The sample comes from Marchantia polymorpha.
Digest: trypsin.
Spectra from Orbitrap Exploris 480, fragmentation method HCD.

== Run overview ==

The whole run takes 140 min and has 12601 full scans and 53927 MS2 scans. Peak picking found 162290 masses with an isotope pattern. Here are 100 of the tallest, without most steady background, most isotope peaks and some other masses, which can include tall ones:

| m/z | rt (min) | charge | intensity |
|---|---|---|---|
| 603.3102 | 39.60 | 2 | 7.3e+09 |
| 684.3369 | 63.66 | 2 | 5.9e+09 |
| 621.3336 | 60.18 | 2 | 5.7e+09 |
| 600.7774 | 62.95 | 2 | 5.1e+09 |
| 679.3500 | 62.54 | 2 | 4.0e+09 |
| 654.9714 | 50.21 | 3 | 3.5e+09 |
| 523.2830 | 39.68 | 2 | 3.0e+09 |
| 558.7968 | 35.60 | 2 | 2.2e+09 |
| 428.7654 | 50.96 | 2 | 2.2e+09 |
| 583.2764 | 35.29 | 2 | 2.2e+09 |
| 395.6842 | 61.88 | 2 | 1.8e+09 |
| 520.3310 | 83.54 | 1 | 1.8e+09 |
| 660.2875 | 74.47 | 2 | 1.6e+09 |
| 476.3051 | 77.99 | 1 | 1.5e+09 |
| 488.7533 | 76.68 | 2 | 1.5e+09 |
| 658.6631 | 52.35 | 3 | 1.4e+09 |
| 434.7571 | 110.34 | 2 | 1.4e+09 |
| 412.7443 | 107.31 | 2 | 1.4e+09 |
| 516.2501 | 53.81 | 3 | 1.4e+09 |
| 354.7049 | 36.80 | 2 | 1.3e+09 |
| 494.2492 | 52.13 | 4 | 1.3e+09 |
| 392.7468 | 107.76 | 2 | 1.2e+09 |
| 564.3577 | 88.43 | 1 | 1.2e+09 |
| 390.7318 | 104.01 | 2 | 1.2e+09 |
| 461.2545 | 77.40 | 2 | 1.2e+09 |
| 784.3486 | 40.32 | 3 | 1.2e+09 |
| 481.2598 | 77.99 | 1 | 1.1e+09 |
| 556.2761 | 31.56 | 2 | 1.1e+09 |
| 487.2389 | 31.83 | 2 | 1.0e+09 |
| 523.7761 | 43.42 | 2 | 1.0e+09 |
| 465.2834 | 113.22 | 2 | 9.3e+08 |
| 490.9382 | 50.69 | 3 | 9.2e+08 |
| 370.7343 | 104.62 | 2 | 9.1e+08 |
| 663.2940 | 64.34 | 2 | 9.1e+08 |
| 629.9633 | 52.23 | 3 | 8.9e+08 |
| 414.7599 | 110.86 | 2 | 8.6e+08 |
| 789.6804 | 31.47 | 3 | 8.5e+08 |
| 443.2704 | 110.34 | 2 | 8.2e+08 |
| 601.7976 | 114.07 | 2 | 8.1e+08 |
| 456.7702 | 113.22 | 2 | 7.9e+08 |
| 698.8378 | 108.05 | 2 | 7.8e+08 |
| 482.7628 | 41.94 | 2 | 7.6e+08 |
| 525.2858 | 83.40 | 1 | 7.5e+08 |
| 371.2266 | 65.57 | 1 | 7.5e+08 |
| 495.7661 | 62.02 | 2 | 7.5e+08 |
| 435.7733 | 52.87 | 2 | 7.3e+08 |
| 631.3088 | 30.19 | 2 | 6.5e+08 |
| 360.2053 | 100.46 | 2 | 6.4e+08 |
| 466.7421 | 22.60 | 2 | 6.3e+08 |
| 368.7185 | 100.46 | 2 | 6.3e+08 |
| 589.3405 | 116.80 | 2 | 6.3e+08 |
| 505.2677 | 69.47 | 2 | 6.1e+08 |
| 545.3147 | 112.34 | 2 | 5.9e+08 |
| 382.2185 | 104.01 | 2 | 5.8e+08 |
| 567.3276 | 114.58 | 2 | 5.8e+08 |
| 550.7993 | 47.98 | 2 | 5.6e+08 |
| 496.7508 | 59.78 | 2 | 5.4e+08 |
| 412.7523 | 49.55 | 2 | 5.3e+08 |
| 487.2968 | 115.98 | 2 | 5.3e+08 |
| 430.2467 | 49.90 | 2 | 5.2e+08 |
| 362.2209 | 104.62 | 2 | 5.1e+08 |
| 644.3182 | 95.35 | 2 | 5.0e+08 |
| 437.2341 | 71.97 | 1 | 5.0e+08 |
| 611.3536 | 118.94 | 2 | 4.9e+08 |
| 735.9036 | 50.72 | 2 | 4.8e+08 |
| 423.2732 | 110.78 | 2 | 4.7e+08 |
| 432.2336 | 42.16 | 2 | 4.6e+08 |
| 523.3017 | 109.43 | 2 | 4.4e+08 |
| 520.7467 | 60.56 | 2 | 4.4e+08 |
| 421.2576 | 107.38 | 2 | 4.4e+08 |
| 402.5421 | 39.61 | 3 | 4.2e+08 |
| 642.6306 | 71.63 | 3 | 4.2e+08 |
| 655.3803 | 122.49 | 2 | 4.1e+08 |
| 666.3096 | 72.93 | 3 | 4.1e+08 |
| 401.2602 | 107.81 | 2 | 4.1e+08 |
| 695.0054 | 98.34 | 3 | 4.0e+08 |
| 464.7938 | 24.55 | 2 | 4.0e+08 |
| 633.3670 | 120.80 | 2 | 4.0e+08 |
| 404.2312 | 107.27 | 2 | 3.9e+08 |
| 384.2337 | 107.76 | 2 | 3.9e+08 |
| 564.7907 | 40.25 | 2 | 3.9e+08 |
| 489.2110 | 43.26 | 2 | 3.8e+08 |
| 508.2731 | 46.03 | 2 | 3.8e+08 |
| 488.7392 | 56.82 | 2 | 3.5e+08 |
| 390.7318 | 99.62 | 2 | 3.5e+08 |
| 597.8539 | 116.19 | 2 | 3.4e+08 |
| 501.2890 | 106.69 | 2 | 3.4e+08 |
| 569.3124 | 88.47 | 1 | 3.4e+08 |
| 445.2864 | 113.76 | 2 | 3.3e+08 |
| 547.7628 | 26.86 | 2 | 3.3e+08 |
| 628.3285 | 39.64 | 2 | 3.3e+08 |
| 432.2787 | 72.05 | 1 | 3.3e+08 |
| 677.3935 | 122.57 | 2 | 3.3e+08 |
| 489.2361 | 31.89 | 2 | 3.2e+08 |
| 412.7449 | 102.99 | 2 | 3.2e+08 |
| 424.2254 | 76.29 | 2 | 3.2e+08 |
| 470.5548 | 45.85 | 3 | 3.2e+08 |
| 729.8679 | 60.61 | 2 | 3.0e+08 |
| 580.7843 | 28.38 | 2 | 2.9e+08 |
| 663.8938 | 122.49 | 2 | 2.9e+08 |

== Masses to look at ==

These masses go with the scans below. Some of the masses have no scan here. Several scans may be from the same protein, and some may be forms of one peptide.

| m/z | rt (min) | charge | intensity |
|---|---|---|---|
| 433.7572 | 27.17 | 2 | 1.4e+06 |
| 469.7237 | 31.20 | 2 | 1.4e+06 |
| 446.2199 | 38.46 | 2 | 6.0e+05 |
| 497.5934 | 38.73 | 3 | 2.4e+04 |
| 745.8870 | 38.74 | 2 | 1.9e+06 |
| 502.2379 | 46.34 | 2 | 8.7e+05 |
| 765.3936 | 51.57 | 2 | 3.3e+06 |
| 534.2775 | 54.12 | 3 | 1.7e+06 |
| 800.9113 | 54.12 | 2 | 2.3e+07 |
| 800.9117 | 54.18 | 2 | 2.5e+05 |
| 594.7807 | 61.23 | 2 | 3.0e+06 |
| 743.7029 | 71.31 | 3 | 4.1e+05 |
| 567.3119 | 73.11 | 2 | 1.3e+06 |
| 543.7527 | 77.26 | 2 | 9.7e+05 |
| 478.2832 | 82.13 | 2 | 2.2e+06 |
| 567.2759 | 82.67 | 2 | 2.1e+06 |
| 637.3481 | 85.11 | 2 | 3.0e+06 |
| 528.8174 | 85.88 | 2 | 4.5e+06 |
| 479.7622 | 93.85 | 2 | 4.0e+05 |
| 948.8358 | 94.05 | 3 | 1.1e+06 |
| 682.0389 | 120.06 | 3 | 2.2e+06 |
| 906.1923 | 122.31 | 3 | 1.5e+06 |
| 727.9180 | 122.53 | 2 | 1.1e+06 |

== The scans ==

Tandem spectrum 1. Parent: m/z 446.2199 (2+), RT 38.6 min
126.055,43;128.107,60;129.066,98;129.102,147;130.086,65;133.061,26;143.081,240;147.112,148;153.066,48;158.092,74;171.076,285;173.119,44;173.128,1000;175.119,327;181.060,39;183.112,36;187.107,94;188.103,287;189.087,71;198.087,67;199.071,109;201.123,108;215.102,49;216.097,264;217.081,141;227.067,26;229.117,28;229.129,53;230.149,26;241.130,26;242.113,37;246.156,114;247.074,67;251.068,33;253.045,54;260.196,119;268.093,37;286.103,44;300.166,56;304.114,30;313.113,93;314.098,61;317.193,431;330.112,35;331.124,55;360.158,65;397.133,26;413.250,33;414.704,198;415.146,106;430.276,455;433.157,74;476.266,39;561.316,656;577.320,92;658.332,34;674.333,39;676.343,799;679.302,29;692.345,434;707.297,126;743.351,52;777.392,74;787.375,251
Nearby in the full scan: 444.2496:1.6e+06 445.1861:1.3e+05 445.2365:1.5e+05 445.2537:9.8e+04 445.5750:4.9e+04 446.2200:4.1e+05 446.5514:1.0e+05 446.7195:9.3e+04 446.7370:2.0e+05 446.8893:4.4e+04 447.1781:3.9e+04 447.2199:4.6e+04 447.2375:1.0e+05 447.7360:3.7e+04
First choice: NTDMLAAR - very strong, 99%
Source protein: Dynamin-related protein 1E (Mp_4g10080, A0AAF6B8B5)
Identified fragments: 175.119 y(1), 246.156 y(2), 317.193 y(3), 430.276 y(4), 561.316 y(5), 676.343 y(6), 777.392 y(7), 216.097 b(2), 331.124 b(3), 158.092 y(1)-NH3, 229.129 y(2)-NH3, 300.166 y(3)-NH3, 413.250 y(4)-NH3, 658.332 y(6)-H2O, 198.087 b(2)-H2O, 199.071 b(2)-NH3, 313.113 b(3)-H2O, 314.098 b(3)-NH3, 188.103 a(2), 143.081 int(AA), 189.087 int(TD-CO), 217.081 int(TD), 247.074 int(DM), 360.158 int(DML)

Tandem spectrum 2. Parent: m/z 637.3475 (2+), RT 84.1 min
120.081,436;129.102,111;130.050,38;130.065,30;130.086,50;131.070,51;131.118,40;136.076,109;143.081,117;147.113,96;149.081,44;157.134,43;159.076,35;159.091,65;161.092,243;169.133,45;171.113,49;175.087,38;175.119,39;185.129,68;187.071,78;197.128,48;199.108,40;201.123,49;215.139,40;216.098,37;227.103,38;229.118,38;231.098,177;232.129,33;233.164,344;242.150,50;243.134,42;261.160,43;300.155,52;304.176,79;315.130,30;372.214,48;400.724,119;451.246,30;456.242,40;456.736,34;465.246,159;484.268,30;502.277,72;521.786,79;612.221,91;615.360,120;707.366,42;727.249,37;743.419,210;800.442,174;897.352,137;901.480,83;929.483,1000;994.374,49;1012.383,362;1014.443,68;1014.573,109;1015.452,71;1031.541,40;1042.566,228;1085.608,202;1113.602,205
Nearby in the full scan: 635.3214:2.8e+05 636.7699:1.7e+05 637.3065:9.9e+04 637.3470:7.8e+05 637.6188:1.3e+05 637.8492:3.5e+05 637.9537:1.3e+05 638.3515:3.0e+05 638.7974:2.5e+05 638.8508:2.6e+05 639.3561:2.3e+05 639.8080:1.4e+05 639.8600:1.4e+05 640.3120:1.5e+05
First choice: RFPTLQGELAAA - very strong, 99%
Source protein: Dynamin-related protein 1E (Mp_4g10080, A0AAF6B8B5)
Identified fragments: 161.092 y(2), 232.129 y(3), 304.176 b(2), 502.277 b(4), 615.360 b(5), 743.419 b(6), 372.214 b(6)++, 800.442 b(7), 400.724 b(7)++, 929.483 b(8), 465.246 b(8)++, 1042.566 b(9), 521.786 b(9)++, 1113.602 b(10), 143.081 y(2)-H2O, 456.242 y(5)-H2O, 484.268 b(4)-H2O, 456.736 b(8)-NH3++, 1014.573 a(9), 1085.608 a(10), 157.134 int(LA-CO), 159.076 int(GE-CO), 171.113 int(PT-CO), 185.129 int(LA), 187.071 int(GE), 197.128 int(TL-H2O), 199.108 int(PT), 215.139 int(TL), 242.150 int(LQ), 243.134 int(EL), 300.155 int(GEL), 315.130 int(QGE), 120.081 imm. F

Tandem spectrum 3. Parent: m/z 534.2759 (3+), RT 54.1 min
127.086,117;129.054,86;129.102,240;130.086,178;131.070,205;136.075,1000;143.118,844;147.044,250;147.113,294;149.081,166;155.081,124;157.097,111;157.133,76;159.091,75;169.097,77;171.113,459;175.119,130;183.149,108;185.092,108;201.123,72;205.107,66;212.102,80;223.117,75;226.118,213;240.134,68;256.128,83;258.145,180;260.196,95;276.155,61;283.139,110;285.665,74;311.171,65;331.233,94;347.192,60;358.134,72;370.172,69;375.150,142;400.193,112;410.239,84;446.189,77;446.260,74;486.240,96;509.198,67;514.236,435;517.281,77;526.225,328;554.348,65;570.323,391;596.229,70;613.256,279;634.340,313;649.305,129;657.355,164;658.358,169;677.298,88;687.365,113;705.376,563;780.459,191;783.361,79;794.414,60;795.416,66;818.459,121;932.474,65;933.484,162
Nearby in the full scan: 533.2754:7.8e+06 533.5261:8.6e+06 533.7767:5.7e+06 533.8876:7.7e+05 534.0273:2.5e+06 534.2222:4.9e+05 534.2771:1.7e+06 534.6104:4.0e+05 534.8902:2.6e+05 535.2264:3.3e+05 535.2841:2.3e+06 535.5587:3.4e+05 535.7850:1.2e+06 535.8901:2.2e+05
First choice: AVSPANQDIATSDAIK - very strong, 99%
Source protein: Dynamin-related protein 1E (Mp_4g10080, A0AAF6B8B5)
Identified fragments: 147.113 y(1), 260.196 y(2), 331.233 y(3), 446.260 y(4), 634.340 y(6), 705.376 y(7), 818.459 y(8), 933.484 y(9), 171.113 b(2), 258.145 b(3), 783.361 b(8), 129.102 y(1)-H2O, 130.086 y(1)-NH3, 687.365 y(7)-H2O, 240.134 b(3)-H2O, 143.118 a(2), 256.128 int(SPA), 283.139 int(PAN), 358.134 int(NQD), 370.172 int(SPAN), 375.150 int(ATSD), 526.225 int(PANQD)

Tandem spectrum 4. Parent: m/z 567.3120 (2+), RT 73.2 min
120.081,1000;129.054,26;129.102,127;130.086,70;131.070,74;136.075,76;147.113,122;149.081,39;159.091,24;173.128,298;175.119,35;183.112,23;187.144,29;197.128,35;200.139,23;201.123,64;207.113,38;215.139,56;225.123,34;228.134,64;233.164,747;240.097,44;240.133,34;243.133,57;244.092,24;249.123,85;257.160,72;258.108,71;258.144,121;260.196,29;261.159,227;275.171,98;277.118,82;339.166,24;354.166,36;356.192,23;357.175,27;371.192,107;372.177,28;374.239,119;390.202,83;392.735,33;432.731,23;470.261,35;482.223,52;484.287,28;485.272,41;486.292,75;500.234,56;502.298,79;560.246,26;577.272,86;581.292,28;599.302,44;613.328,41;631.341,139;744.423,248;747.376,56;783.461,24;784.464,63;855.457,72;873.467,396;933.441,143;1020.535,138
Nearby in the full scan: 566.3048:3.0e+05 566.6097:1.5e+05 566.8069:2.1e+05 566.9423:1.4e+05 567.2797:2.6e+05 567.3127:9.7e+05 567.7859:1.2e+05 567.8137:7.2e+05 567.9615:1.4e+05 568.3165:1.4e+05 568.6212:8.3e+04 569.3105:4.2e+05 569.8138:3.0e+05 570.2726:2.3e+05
First choice: LFELEQVQK - very strong, 99%
Source protein: serine--tRNA ligase (AXG93_1842s1150, A0A176WFL7)
Identified fragments: 147.113 y(1), 275.171 y(2), 374.239 y(3), 502.298 y(4), 631.341 y(5), 744.423 y(6), 873.467 y(7), 1020.535 y(8), 261.159 b(2), 390.202 b(3), 129.102 y(1)-H2O, 130.086 y(1)-NH3, 257.160 y(2)-H2O, 258.144 y(2)-NH3, 484.287 y(4)-H2O, 613.328 y(5)-H2O, 855.457 y(7)-H2O, 485.272 b(4)-H2O, 233.164 a(2), 200.139 int(QV-CO), 215.139 int(EL-CO), 225.123 int(EL-H2O), 228.134 int(QV), 240.097 int(EQ-H2O), 243.133 int(EL), 249.123 int(FE-CO), 258.108 int(EQ), 277.118 int(FE), 339.166 int(EQV-H2O), 354.166 int(ELE-H2O), 356.192 int(QVQ), 357.175 int(EQV), 371.192 int(LEQ), 372.177 int(ELE), 470.261 int(LEQV), 500.234 int(ELEQ), 120.081 imm. F

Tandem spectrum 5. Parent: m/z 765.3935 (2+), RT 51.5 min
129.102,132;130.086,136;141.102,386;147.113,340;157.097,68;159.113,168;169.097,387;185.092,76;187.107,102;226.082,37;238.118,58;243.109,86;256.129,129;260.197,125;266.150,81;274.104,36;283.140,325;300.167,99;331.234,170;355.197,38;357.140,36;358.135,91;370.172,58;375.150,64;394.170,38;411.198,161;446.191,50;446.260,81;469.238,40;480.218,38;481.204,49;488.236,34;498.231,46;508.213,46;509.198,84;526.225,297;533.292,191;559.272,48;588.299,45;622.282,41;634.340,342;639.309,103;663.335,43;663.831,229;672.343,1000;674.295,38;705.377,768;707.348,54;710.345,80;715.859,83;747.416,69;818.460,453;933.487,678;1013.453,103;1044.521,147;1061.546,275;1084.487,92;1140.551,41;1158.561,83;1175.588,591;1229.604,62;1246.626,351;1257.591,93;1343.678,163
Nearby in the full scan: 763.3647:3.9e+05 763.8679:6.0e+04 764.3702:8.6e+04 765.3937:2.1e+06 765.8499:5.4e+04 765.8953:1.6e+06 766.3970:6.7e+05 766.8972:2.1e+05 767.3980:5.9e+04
Against scan 3, this peptide measures about 71.03 Da lighter. Shared peaks include that scan's y(1), y(2), y(3), y(4), y(6), y(7), y(8) and y(9). Moved by the same mass: scan 3's b(3) to 187.107 (b(2) here).
First choice: VSPANQDIATSDAIK - very strong, 99%
Source protein: Dynamin-related protein 1E (Mp_4g10080, A0AAF6B8B5)
Identified fragments: 147.113 y(1), 260.197 y(2), 331.234 y(3), 446.260 y(4), 533.292 y(5), 634.340 y(6), 705.377 y(7), 818.460 y(8), 933.487 y(9), 1061.546 y(10), 1175.588 y(11), 588.299 y(11)++, 1246.626 y(12), 1343.678 y(13), 672.343 y(13)++, 715.859 y(14)++, 187.107 b(2), 355.197 b(4), 469.238 b(5), 129.102 y(1)-H2O, 130.086 y(1)-NH3, 1044.521 y(10)-NH3, 1158.561 y(11)-NH3, 1229.604 y(12)-NH3, 663.335 y(13)-H2O++, 663.831 y(13)-NH3++, 707.348 y(14)-NH3++, 169.097 b(2)-H2O, 266.150 b(3)-H2O, 159.113 a(2), 157.097 int(SP-CO), 185.092 int(SP), 238.118 int(SPA-H2O), 243.109 int(NQ), 256.129 int(SPA), 274.104 int(SDA), 283.140 int(PAN), 358.135 int(NQD), 370.172 int(SPAN), 375.150 int(ATSD), 411.198 int(PANQ), 526.225 int(PANQD), 639.309 int(PANQDI)

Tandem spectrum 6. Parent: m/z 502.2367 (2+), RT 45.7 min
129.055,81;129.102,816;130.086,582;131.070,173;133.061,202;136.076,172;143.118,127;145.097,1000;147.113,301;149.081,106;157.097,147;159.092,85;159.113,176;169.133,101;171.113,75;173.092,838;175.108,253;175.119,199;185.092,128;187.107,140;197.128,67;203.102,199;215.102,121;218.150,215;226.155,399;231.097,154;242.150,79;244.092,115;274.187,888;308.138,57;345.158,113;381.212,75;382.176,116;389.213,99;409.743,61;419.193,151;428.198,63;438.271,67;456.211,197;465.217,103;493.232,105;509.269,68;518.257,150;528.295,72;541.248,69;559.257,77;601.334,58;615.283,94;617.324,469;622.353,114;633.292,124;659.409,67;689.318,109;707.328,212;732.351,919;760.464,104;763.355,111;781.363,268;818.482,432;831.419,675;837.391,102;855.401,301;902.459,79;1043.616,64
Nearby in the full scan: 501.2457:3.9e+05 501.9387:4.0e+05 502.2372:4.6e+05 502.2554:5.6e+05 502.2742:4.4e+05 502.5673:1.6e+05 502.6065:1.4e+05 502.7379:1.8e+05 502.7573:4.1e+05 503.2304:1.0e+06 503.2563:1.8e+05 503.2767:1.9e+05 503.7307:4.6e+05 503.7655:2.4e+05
First choice: unassigned
Part of the spectrum fits: TAVDVEDVR, 2+, precursor 502.26. Ions: 173.092 b(2), 175.119 y(1), 274.187 y(2), 389.213 y(3), 518.257 y(4), 617.324 y(5), 732.351 y(6), 831.419 y(7), 902.459 y(8)

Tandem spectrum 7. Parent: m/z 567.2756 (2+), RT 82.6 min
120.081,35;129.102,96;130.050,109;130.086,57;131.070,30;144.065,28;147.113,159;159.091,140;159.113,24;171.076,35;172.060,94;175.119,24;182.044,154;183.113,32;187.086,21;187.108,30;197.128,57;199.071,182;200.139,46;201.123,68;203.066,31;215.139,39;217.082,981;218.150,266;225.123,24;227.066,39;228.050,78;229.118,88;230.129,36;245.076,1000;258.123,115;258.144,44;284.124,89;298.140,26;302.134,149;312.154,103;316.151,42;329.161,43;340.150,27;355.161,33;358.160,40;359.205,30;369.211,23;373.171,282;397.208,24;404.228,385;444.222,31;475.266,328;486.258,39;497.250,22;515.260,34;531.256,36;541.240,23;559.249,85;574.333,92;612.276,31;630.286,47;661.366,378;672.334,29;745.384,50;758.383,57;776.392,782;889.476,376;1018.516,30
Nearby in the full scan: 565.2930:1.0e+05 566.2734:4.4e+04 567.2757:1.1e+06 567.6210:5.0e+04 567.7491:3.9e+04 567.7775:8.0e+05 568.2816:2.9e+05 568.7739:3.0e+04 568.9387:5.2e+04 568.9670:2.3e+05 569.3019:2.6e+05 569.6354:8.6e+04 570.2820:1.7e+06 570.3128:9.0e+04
First choice: N[Deamidated]EIDSVAWAK - very strong, 98%
Source protein: Dynamin-related protein 1E (Mp_4g10080, A0AAF6B8B5)
Identified fragments: 147.113 y(1), 218.150 y(2), 404.228 y(3), 475.266 y(4), 574.333 y(5), 661.366 y(6), 776.392 y(7), 889.476 y(8), 1018.516 y(9), 245.076 b(2), 358.160 b(3), 129.102 y(1)-H2O, 130.086 y(1)-NH3, 200.139 y(2)-H2O, 201.123 y(2)-NH3, 758.383 y(7)-H2O, 227.066 b(2)-H2O, 228.050 b(2)-NH3, 340.150 b(3)-H2O, 217.082 a(2), 159.113 int(SV-CO), 187.108 int(SV), 203.066 int(DS), 229.118 int(ID), 230.129 int(AW-CO), 258.123 int(AW), 258.144 int(SVA), 284.124 int(DSV-H2O), 298.140 int(IDS-H2O), 302.134 int(DSV), 316.151 int(IDS), 329.161 int(AWA), 373.171 int(DSVA), 444.222 int(SVAW), 159.091 imm. W

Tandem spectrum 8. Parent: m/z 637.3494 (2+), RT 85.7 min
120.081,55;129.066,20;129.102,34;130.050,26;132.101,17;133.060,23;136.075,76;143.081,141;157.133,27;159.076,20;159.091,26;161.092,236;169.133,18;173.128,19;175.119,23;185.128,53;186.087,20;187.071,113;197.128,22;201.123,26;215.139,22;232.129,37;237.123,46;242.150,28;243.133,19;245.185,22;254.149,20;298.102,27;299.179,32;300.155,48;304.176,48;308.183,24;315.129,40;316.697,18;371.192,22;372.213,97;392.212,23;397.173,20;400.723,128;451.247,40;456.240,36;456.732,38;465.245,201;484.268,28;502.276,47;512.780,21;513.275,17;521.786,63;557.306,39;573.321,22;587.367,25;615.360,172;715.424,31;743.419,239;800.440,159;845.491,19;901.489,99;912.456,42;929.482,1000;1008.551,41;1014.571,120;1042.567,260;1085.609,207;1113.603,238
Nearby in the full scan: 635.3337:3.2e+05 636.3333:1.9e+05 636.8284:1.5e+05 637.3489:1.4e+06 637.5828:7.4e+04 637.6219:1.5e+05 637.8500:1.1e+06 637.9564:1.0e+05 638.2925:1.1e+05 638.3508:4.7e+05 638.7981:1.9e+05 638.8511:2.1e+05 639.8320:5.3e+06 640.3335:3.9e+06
Same precursor as scan 2, but 2 min later. Shared peaks include scan 2's b(7)++, b(8), b(8)++, b(9), b(9)++, b(10), y(2) and y(3).
First choice: RFPTLQGELAAA - very strong, 99%
Source protein: Dynamin-related protein 1E (Mp_4g10080, A0AAF6B8B5)
Identified fragments: 161.092 y(2), 232.129 y(3), 304.176 b(2), 502.276 b(4), 615.360 b(5), 743.419 b(6), 372.213 b(6)++, 800.440 b(7), 400.723 b(7)++, 929.482 b(8), 465.245 b(8)++, 1042.567 b(9), 521.786 b(9)++, 1113.603 b(10), 557.306 b(10)++, 143.081 y(2)-H2O, 456.240 y(5)-H2O, 484.268 b(4)-H2O, 392.212 b(7)-NH3++, 912.456 b(8)-NH3, 456.732 b(8)-NH3++, 512.780 b(9)-H2O++, 587.367 a(5), 715.424 a(6), 901.489 a(8), 1014.571 a(9), 1085.609 a(10), 157.133 int(LA-CO), 159.076 int(GE-CO), 185.128 int(LA), 186.087 int(QG), 187.071 int(GE), 197.128 int(TL-H2O), 215.139 int(TL), 242.150 int(LQ), 243.133 int(EL), 300.155 int(GEL), 315.129 int(QGE), 371.192 int(GELA), 120.081 imm. F

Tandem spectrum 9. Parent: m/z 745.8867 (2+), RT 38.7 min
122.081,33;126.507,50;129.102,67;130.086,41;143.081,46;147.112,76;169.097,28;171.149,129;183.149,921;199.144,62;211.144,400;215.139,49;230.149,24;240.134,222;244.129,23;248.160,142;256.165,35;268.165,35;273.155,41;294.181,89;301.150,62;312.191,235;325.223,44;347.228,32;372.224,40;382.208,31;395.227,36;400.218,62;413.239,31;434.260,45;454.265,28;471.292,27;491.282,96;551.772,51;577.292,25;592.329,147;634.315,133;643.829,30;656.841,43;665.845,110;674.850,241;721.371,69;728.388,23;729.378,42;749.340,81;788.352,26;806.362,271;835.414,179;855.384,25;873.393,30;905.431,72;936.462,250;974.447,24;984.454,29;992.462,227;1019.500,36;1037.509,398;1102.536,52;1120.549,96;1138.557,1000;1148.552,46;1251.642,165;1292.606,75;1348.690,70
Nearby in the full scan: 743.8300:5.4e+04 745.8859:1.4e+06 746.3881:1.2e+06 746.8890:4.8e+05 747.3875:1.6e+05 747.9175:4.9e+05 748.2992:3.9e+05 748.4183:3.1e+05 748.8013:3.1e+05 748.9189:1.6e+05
First choice: AAPITTTNETGSVTK - very strong, 99%
Source protein: Uncharacterized protein (MARPO_0026s0006, A0A2R6XAK9)
Identified fragments: 147.112 y(1), 248.160 y(2), 347.228 y(3), 434.260 y(4), 491.282 y(5), 592.329 y(6), 721.371 y(7), 835.414 y(8), 936.462 y(9), 1037.509 y(10), 1138.557 y(11), 1251.642 y(12), 1348.690 y(13), 674.850 y(13)++, 143.081 b(2), 240.134 b(3), 454.265 b(5), 129.102 y(1)-H2O, 130.086 y(1)-NH3, 230.149 y(2)-H2O, 1019.500 y(10)-H2O, 1120.549 y(11)-H2O, 665.845 y(13)-H2O++, 169.097 int(AP), 183.149 int(PI-CO), 211.144 int(PI), 215.139 int(IT), 244.129 int(GSV), 294.181 int(PIT-H2O), 312.191 int(PIT), 413.239 int(PITT)

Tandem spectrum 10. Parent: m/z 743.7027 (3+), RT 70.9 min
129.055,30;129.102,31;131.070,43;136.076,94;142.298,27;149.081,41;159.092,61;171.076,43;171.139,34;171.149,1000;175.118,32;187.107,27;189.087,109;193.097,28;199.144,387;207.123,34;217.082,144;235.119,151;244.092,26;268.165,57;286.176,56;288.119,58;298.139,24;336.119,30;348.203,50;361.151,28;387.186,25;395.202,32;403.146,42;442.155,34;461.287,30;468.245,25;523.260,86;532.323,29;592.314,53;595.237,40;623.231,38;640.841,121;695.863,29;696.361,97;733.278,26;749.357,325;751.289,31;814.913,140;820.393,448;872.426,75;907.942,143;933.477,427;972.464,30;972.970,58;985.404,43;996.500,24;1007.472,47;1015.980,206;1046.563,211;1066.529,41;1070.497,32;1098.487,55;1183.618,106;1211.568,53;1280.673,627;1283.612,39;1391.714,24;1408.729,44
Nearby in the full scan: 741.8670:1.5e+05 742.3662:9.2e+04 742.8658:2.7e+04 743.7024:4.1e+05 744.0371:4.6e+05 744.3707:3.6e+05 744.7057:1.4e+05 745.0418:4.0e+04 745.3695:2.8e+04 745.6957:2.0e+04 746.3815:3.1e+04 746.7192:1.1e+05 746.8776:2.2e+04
First choice: VVSEADGYQPHLIAPEQGYR - very strong, 99%
Source protein: Dynamin-related protein 1E (Mp_4g10080, A0AAF6B8B5)
Identified fragments: 175.118 y(1), 395.202 y(3), 523.260 y(4), 749.357 y(6), 820.393 y(7), 933.477 y(8), 1046.563 y(9), 1183.618 y(10), 592.314 y(10)++, 1280.673 y(11), 640.841 y(11)++, 1408.729 y(12), 814.913 y(14)++, 872.426 y(15)++, 907.942 y(16)++, 972.464 y(17)++, 1015.980 y(18)++, 199.144 b(2), 286.176 b(3), 695.863 y(12)-H2O++, 1007.472 y(18)-NH3++, 268.165 b(3)-H2O, 468.245 b(5)-H2O, 171.149 a(2), 187.107 int(VS), 189.087 int(SE-CO), 207.123 int(PH-CO), 217.082 int(SE), 235.119 int(PH), 244.092 int(ADG), 288.119 int(SEA), 298.139 int(APE), 336.119 int(DGY), 348.203 int(PHL), 387.186 int(VSEA), 403.146 int(SEAD), 461.287 int(PHLI), 532.323 int(PHLIA), 136.076 imm. Y, 972.970 y(17)++ M+1

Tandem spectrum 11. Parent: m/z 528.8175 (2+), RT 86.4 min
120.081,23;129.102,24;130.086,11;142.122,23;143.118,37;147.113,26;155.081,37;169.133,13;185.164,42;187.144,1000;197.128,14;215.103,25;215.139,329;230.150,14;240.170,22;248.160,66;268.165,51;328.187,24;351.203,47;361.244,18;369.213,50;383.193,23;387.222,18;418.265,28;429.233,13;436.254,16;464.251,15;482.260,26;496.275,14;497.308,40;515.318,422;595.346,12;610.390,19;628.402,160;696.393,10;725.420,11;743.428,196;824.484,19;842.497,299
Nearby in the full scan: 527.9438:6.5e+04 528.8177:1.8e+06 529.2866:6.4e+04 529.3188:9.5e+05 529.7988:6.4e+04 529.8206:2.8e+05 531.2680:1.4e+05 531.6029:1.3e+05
First choice: TLVDLPGLTK - strong, 85%; alternatively TLVDLPGITK - very weak, 10%
Source protein: Dynamin-related protein 1E (Mp_4g10080, A0AAF6B8B5)
Identified fragments (top candidate): 147.113 y(1), 248.160 y(2), 361.244 y(3), 418.265 y(4), 515.318 y(5), 628.402 y(6), 743.428 y(7), 842.497 y(8), 215.139 b(2), 429.233 b(4), 696.393 b(7), 129.102 y(1)-H2O, 130.086 y(1)-NH3, 230.150 y(2)-H2O, 497.308 y(5)-H2O, 610.390 y(6)-H2O, 725.420 y(7)-H2O, 824.484 y(8)-H2O, 197.128 b(2)-H2O, 187.144 a(2), 155.081 int(PG), 215.103 int(VD), 268.165 int(LPG), 328.187 int(LVD), 369.213 int(PGLT), 383.193 int(DLPG)

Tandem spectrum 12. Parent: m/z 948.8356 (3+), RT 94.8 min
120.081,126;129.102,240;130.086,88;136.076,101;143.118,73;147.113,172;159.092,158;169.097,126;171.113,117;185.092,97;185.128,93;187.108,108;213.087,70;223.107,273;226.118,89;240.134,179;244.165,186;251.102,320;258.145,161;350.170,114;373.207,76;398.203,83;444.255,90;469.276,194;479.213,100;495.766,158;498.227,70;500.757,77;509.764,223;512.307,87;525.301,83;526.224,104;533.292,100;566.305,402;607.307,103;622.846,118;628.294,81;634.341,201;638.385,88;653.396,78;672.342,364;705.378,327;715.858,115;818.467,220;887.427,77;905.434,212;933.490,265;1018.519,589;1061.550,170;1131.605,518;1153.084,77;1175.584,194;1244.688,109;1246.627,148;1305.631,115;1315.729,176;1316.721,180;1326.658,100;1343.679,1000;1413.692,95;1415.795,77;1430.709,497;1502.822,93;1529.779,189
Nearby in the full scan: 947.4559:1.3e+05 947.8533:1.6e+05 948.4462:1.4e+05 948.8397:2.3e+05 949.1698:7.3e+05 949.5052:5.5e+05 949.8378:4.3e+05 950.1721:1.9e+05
Compared with scan 3, this peptide measures about 1243.68 Da heavier. Recurring here: scan 3's y(1), y(6), y(7), y(8) and y(9).
First choice: SYVEKPNSIILAVSPANQDIATSDAIK - very strong, 99%
Source protein: Dynamin-related protein 1E (Mp_4g10080, A0AAF6B8B5)
Identified fragments: 147.113 y(1), 533.292 y(5), 634.341 y(6), 705.378 y(7), 818.467 y(8), 933.490 y(9), 1061.550 y(10), 1175.584 y(11), 1246.627 y(12), 1343.679 y(13), 672.342 y(13)++, 1430.709 y(14), 715.858 y(14)++, 1529.779 y(15), 251.102 b(2), 350.170 b(3), 479.213 b(4), 607.307 b(5), 905.434 b(8), 1018.519 b(9), 509.764 b(9)++, 1131.605 b(10), 566.305 b(10)++, 1244.688 b(11), 622.846 b(11)++, 1315.729 b(12), 129.102 y(1)-H2O, 130.086 y(1)-NH3, 258.145 y(5)-H2O++, 1326.658 y(13)-NH3, 1413.692 y(14)-NH3, 887.427 b(8)-H2O, 500.757 b(9)-H2O++, 223.107 a(2), 143.118 int(AV-CO), 169.097 int(PA), 171.113 int(AV), 185.092 int(SP), 185.128 int(LA), 187.108 int(VS), 373.207 int(IATS), 525.301 int(PNSII), 526.224 int(PANQD), 638.385 int(PNSIIL), 136.076 imm. Y, 1316.721 b(12) M+1

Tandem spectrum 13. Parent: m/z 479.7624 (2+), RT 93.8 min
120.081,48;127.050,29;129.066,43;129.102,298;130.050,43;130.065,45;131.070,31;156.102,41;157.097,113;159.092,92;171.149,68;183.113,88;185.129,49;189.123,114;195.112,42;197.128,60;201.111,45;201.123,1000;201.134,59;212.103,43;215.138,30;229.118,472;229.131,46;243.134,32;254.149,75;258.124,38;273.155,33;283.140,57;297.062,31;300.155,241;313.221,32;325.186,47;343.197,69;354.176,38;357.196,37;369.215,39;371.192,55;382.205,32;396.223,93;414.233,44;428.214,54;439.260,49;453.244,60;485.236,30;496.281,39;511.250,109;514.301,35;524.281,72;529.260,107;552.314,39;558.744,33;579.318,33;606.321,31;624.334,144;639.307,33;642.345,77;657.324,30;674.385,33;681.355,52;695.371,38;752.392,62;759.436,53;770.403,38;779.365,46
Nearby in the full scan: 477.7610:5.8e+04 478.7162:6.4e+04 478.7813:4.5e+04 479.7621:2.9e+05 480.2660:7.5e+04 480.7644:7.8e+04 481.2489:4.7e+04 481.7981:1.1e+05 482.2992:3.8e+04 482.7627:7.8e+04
First choice: DLAAGTLAGVA - very strong, 99%
Source protein: Mitochondrial carnitine/acylcarnitine carrier-like protein (Mp_7g16920, A0AAF6C0K1)
Identified fragments: 189.123 y(2), 229.118 b(2), 300.155 b(3), 371.192 b(4), 428.214 b(5), 529.260 b(6), 642.345 b(7), 770.403 b(9), 511.250 b(6)-H2O, 624.334 b(7)-H2O, 695.371 b(8)-H2O, 752.392 b(9)-H2O, 201.123 a(2), 343.197 a(4), 129.066 int(AG), 129.102 int(GV-CO), 157.097 int(GV), 185.129 int(LA), 197.128 int(TL-H2O), 215.138 int(TL)

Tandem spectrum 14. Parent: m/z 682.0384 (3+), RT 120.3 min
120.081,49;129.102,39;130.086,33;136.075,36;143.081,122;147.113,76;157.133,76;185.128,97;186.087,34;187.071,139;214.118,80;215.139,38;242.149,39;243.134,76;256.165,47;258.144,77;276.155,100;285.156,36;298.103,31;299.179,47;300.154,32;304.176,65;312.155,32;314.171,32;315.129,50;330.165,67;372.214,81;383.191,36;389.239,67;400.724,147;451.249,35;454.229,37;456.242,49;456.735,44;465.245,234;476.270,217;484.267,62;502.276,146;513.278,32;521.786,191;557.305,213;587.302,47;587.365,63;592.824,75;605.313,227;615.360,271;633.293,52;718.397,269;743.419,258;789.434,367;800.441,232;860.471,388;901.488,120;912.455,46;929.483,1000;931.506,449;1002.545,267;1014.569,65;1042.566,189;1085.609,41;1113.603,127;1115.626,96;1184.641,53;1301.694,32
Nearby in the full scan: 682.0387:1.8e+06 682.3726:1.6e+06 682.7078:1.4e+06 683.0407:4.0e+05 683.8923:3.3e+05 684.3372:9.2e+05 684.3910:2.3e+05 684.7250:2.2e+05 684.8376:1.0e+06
Compared with scan 8, the neutral mass is about 770.41 Da heavier. The peaks in common include that scan's b(7), b(7)++, b(8), b(8)++, b(9), b(9)++, b(10) and b(10)++. Moved by the same mass: that scan's y(2) to 931.506 (y(9) here), y(3) to 1002.545 (y(10) here).
First choice: RFPTLQGELAAAAIESLEK - very strong, 99%
Source protein: Dynamin-related protein 1E (Mp_4g10080, A0AAF6B8B5)
Identified fragments: 147.113 y(1), 276.155 y(2), 389.239 y(3), 476.270 y(4), 605.313 y(5), 718.397 y(6), 789.434 y(7), 860.471 y(8), 931.506 y(9), 1002.545 y(10), 1115.626 y(11), 1301.694 y(13), 304.176 b(2), 502.276 b(4), 615.360 b(5), 743.419 b(6), 372.214 b(6)++, 800.441 b(7), 400.724 b(7)++, 929.483 b(8), 465.245 b(8)++, 1042.566 b(9), 521.786 b(9)++, 1113.603 b(10), 557.305 b(10)++, 1184.641 b(11), 592.824 b(11)++, 129.102 y(1)-H2O, 130.086 y(1)-NH3, 258.144 y(2)-H2O, 587.302 y(5)-H2O, 484.267 b(4)-H2O, 299.179 b(5)-H2O++, 912.455 b(8)-NH3, 456.242 b(8)-H2O++, 456.735 b(8)-NH3++, 513.278 b(9)-NH3++, 587.365 a(5), 901.488 a(8), 1014.569 a(9), 1085.609 a(10), 143.081 int(AA), 157.133 int(LA-CO), 185.128 int(LA), 186.087 int(QG), 187.071 int(GE), 214.118 int(AAA), 215.139 int(TL), 242.149 int(LQ), 243.134 int(EL), 256.165 int(LAA), 285.156 int(AAAA), 300.154 int(GEL), 312.155 int(IES-H2O), 314.171 int(ELA), 315.129 int(QGE), 330.165 int(IES), 120.081 imm. F

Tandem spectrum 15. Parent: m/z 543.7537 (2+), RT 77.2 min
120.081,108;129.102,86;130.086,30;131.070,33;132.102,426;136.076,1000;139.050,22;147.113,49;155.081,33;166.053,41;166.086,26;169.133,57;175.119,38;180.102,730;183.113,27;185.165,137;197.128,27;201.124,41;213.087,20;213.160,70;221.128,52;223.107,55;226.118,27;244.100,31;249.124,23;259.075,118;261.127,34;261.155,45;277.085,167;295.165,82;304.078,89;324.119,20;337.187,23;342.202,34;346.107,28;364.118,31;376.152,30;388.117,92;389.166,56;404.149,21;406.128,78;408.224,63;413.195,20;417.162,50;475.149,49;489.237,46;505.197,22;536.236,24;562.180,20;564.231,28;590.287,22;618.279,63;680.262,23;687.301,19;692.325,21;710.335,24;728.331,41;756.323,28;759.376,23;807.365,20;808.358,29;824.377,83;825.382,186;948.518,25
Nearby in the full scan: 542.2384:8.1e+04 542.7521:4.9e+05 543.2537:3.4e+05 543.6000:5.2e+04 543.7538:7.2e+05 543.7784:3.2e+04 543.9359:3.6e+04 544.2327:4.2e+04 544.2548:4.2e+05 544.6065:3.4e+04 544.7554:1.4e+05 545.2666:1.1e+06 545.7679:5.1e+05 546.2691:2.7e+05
First choice: LVEM[Oxidation]ESSYL - very strong, 99%
Source protein: Dynamin-related protein 1E (Mp_4g10080, A0AAF6B8B5)
Identified fragments: 132.102 y(1), 295.165 y(2), 213.160 b(2), 342.202 b(3), 489.237 b(4), 618.279 b(5), 687.301 b(6)-H2O, 185.165 a(2), 590.287 a(5), 346.107 int(M[Oxidation]ES-H2O), 364.118 int(M[Oxidation]ES), 376.152 int(VEM[Oxidation]), 388.117 int(EM[Oxidation]E-H2O), 406.128 int(EM[Oxidation]E), 505.197 int(VEM[Oxidation]E), 136.076 imm. Y

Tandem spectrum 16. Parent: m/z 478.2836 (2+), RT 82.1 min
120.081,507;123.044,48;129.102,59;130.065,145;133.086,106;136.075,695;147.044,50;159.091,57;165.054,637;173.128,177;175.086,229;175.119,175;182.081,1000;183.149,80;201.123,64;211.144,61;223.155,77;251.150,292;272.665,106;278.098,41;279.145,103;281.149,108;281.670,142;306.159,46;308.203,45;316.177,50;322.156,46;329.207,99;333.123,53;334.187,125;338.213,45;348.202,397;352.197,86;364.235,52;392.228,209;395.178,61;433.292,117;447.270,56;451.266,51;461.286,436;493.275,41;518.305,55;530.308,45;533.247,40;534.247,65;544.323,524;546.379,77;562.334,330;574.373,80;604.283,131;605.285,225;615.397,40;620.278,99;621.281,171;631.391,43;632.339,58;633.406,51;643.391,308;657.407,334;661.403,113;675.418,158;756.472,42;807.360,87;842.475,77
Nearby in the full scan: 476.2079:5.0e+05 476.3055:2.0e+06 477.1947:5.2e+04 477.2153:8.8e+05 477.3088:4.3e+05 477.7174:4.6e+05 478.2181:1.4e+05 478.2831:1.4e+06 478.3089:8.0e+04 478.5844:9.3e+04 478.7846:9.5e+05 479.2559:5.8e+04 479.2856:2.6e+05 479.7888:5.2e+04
First choice: IPIHLTVY - very strong, 99%
Source protein: Dynamin-related protein 1E (Mp_4g10080, A0AAF6B8B5)
Identified fragments: 182.081 y(1), 281.149 y(2), 632.339 y(5), 842.475 y(7), 211.144 b(2), 461.286 b(4), 574.373 b(5), 675.418 b(6), 338.213 b(6)++, 657.407 b(6)-H2O, 329.207 b(6)-H2O++, 756.472 b(7)-H2O, 183.149 a(2), 433.292 a(4), 546.379 a(5), 334.187 int(HLT-H2O), 348.202 int(PIH), 352.197 int(HLT), 364.235 int(IHL), 451.266 int(HLTV), 562.334 int(PIHLT), 661.403 int(PIHLTV), 136.075 imm. Y

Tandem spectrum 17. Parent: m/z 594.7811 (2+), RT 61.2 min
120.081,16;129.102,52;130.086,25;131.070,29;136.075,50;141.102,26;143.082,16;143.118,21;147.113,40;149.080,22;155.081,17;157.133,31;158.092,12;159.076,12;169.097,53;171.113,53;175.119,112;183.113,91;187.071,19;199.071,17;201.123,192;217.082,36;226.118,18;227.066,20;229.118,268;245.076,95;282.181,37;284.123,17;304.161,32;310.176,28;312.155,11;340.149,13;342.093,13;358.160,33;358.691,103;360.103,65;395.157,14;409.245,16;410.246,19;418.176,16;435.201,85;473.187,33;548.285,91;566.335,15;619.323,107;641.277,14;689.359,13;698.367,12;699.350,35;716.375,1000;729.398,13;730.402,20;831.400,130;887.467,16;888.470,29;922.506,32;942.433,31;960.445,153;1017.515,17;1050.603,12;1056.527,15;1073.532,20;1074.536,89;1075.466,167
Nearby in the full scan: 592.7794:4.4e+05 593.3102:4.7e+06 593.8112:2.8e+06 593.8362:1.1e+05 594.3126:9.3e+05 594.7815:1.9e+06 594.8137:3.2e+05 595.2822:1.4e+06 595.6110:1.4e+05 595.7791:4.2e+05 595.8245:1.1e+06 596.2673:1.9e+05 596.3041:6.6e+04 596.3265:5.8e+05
First choice: LDEDPALMER - very strong, 99%
Source protein: Dynamin-related protein 1E (Mp_4g10080, A0AAF6B8B5)
Identified fragments: 175.119 y(1), 304.161 y(2), 435.201 y(3), 548.285 y(4), 619.323 y(5), 716.375 y(6), 358.691 y(6)++, 831.400 y(7), 960.445 y(8), 1075.466 y(9), 229.118 b(2), 358.160 b(3), 473.187 b(4), 641.277 b(6), 158.092 y(1)-NH3, 418.176 y(3)-NH3, 698.367 y(6)-H2O, 699.350 y(6)-NH3, 942.433 y(8)-H2O, 340.149 b(3)-H2O, 201.123 a(2), 141.102 int(PA-CO), 169.097 int(PA), 217.082 int(DE-CO), 227.066 int(DE-H2O), 245.076 int(DE), 282.181 int(PAL), 284.123 int(DPA), 342.093 int(DED-H2O), 360.103 int(DED)

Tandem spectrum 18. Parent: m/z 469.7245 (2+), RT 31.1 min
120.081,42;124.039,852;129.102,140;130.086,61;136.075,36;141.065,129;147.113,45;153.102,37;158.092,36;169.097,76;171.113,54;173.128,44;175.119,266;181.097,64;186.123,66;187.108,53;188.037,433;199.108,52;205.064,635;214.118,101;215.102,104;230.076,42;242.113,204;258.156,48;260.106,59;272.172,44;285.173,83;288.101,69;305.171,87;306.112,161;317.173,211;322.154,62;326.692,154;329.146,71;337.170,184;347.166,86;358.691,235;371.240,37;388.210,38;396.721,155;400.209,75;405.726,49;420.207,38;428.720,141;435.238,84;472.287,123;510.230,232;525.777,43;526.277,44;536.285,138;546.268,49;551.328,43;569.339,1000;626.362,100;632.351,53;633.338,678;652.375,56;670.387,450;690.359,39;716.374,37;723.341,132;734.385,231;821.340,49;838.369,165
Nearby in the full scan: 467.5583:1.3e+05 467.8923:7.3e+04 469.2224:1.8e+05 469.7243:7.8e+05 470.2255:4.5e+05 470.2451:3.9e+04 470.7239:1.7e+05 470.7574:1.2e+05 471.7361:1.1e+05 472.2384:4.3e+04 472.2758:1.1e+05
First choice: GM[Oxidation]TPTLM[Oxidation]R - very strong, 99%
Source protein: Mitochondrial carnitine/acylcarnitine carrier-like protein (Mp_7g16920, A0AAF6C0K1)
Identified fragments: 175.119 y(1), 322.154 y(2), 435.238 y(3), 536.285 y(4), 633.338 y(5), 317.173 y(5)++, 734.385 y(6), 205.064 b(2), 306.112 b(3), 158.092 y(1)-NH3, 258.156 y(2)-CH4SO, 371.240 y(3)-CH4SO, 472.287 y(4)-CH4SO, 569.339 y(5)-CH4SO, 285.173 y(5)-CH4SO++, 670.387 y(6)-CH4SO, 716.374 y(6)-H2O, 358.691 y(6)-H2O++, 141.065 b(2)-CH4SO, 242.113 b(3)-CH4SO, 288.101 b(3)-H2O

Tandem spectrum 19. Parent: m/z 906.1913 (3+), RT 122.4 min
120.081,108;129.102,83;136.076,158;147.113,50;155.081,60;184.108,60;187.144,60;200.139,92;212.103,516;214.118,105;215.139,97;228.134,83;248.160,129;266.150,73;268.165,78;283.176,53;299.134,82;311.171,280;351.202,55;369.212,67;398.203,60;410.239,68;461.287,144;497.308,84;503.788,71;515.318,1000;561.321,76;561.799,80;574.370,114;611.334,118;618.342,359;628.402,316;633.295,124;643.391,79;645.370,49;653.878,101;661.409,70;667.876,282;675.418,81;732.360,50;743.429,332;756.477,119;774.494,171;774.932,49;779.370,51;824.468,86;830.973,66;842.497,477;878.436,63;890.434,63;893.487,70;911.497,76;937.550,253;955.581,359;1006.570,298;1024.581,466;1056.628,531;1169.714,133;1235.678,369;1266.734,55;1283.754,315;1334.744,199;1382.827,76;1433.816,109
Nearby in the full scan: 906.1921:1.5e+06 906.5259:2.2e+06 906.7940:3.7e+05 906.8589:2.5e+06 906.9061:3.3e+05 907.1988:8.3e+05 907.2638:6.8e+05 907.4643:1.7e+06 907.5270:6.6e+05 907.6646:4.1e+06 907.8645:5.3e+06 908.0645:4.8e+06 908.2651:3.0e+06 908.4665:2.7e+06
Compared with scan 11, the neutral mass is about 1659.93 Da heavier. The peaks in common include scan 11's y(1), y(2), y(5), y(6), y(7) and y(8).
First choice: IPIHLTVYSPNVVNLTLVDLPGLTK - very strong, 99%
Source protein: Dynamin-related protein 1E (Mp_4g10080, A0AAF6B8B5)
Identified fragments: 147.113 y(1), 248.160 y(2), 515.318 y(5), 628.402 y(6), 743.429 y(7), 842.497 y(8), 955.581 y(9), 1056.628 y(10), 1169.714 y(11), 1283.754 y(12), 1382.827 y(13), 461.287 b(4), 574.370 b(5), 675.418 b(6), 937.550 b(8), 1024.581 b(9), 561.321 b(10)++, 1235.678 b(11), 618.342 b(11)++, 1334.744 b(12), 667.876 b(12)++, 1433.816 b(13), 830.973 b(15)++, 129.102 y(1)-H2O, 497.308 y(5)-H2O, 1266.734 y(12)-NH3, 756.477 b(7)-H2O, 1006.570 b(9)-H2O, 503.788 b(9)-H2O++, 155.081 int(PG), 184.108 int(PN-CO), 187.144 int(LT-CO), 200.139 int(NL-CO), 212.103 int(PN), 214.118 int(NV), 215.139 int(LT), 228.134 int(NL), 268.165 int(LPG), 299.134 int(SPN), 311.171 int(PNV), 369.212 int(PGLT), 398.203 int(SPNV), 410.239 int(PNVV), 136.076 imm. Y

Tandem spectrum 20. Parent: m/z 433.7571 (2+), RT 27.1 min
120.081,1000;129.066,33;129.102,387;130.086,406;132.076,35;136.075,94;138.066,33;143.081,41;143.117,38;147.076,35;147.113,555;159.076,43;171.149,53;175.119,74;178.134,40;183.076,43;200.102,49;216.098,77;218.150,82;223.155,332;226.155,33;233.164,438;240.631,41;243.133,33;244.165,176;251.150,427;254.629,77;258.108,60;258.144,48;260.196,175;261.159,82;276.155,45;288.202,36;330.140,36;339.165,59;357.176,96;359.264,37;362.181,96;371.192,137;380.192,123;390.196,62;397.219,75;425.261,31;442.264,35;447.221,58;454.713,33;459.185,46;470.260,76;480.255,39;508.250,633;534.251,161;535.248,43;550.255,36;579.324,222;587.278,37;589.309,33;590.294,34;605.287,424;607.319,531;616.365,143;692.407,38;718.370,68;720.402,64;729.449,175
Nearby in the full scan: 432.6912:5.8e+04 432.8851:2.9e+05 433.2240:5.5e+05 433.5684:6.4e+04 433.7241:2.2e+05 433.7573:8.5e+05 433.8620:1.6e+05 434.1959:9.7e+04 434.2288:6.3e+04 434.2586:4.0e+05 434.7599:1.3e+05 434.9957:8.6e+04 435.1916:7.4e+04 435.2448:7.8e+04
First choice: HLEQVIK - very strong, 99%
Source protein: Dynamin-related protein 1E (Mp_4g10080, A0AAF6B8B5)
Identified fragments: 147.113 y(1), 260.196 y(2), 359.264 y(3), 244.165 y(4)++, 616.365 y(5), 729.449 y(6), 251.150 b(2), 380.192 b(3), 508.250 b(4), 254.629 b(4)++, 607.319 b(5), 720.402 b(6), 129.102 y(1)-H2O, 130.086 y(1)-NH3, 362.181 b(3)-H2O, 589.309 b(5)-H2O, 590.294 b(5)-NH3, 223.155 a(2), 480.255 a(4), 579.324 a(5), 692.407 a(6), 243.133 int(LE), 258.108 int(EQ), 339.165 int(EQV-H2O), 357.176 int(EQV), 371.192 int(LEQ), 470.260 int(LEQV)

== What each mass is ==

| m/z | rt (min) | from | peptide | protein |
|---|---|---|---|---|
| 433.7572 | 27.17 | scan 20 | HLEQVIK | Dynamin-related protein 1E (A0AAF6B8B5) |
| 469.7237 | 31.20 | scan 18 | GM[Oxidation]TPTLM[Oxidation]R | Mitochondrial carnitine/acylcarnitine carrier-like protein (A0AAF6C0K1) |
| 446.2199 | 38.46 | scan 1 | NTDMLAAR | Dynamin-related protein 1E (A0AAF6B8B5) |
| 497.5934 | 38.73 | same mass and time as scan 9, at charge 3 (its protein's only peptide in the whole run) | AAPITTTNETGSVTK | Uncharacterized protein (A0A2R6XAK9) (rests on one peptide) |
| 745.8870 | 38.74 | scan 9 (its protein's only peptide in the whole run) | AAPITTTNETGSVTK | Uncharacterized protein (A0A2R6XAK9) (rests on one peptide) |
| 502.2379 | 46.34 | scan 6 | not assigned | - |
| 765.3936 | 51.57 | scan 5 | VSPANQDIATSDAIK | Dynamin-related protein 1E (A0AAF6B8B5) |
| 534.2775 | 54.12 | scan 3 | AVSPANQDIATSDAIK | Dynamin-related protein 1E (A0AAF6B8B5) |
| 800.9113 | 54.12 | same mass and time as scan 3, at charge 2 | AVSPANQDIATSDAIK | Dynamin-related protein 1E (A0AAF6B8B5) |
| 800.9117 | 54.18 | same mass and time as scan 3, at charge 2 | AVSPANQDIATSDAIK | Dynamin-related protein 1E (A0AAF6B8B5) |
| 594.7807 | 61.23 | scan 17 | LDEDPALMER | Dynamin-related protein 1E (A0AAF6B8B5) |
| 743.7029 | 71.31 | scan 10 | VVSEADGYQPHLIAPEQGYR | Dynamin-related protein 1E (A0AAF6B8B5) |
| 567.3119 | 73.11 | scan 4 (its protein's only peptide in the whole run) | LFELEQVQK | serine--tRNA ligase (A0A176WFL7) (rests on one peptide) |
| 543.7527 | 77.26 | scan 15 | LVEM[Oxidation]ESSYL | Dynamin-related protein 1E (A0AAF6B8B5) |
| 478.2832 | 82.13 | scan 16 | IPIHLTVY | Dynamin-related protein 1E (A0AAF6B8B5) |
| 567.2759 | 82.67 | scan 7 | N[Deamidated]EIDSVAWAK | Dynamin-related protein 1E (A0AAF6B8B5) |
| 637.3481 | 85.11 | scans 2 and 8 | RFPTLQGELAAA | Dynamin-related protein 1E (A0AAF6B8B5) |
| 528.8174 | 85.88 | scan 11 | TLVDLPGLTK | Dynamin-related protein 1E (A0AAF6B8B5) |
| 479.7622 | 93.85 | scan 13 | DLAAGTLAGVA | Mitochondrial carnitine/acylcarnitine carrier-like protein (A0AAF6C0K1) |
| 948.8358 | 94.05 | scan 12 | SYVEKPNSIILAVSPANQDIATSDAIK | Dynamin-related protein 1E (A0AAF6B8B5) |
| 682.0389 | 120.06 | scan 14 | RFPTLQGELAAAAIESLEK | Dynamin-related protein 1E (A0AAF6B8B5) |
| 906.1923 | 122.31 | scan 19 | IPIHLTVYSPNVVNLTLVDLPGLTK | Dynamin-related protein 1E (A0AAF6B8B5) |
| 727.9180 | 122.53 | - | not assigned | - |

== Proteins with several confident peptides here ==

- Scans 1, 2, 3, 5, 7, 8, 10, 11, 12, 14, 15, 16, 17, 19 and 20: 14 peptides of Dynamin-related protein 1E (Mp_4g10080, A0AAF6B8B5). These scans cover residues 123-147, 167-193, 250-257, 289-295, 388-407, 448-466, 478-486, 575-584 and 600-609 of its 646 residues.
- Scans 13 and 18: 2 peptides of Mitochondrial carnitine/acylcarnitine carrier-like protein (Mp_7g16920, A0AAF6C0K1). These scans cover residues 7-17 and 193-200 of its 317 residues.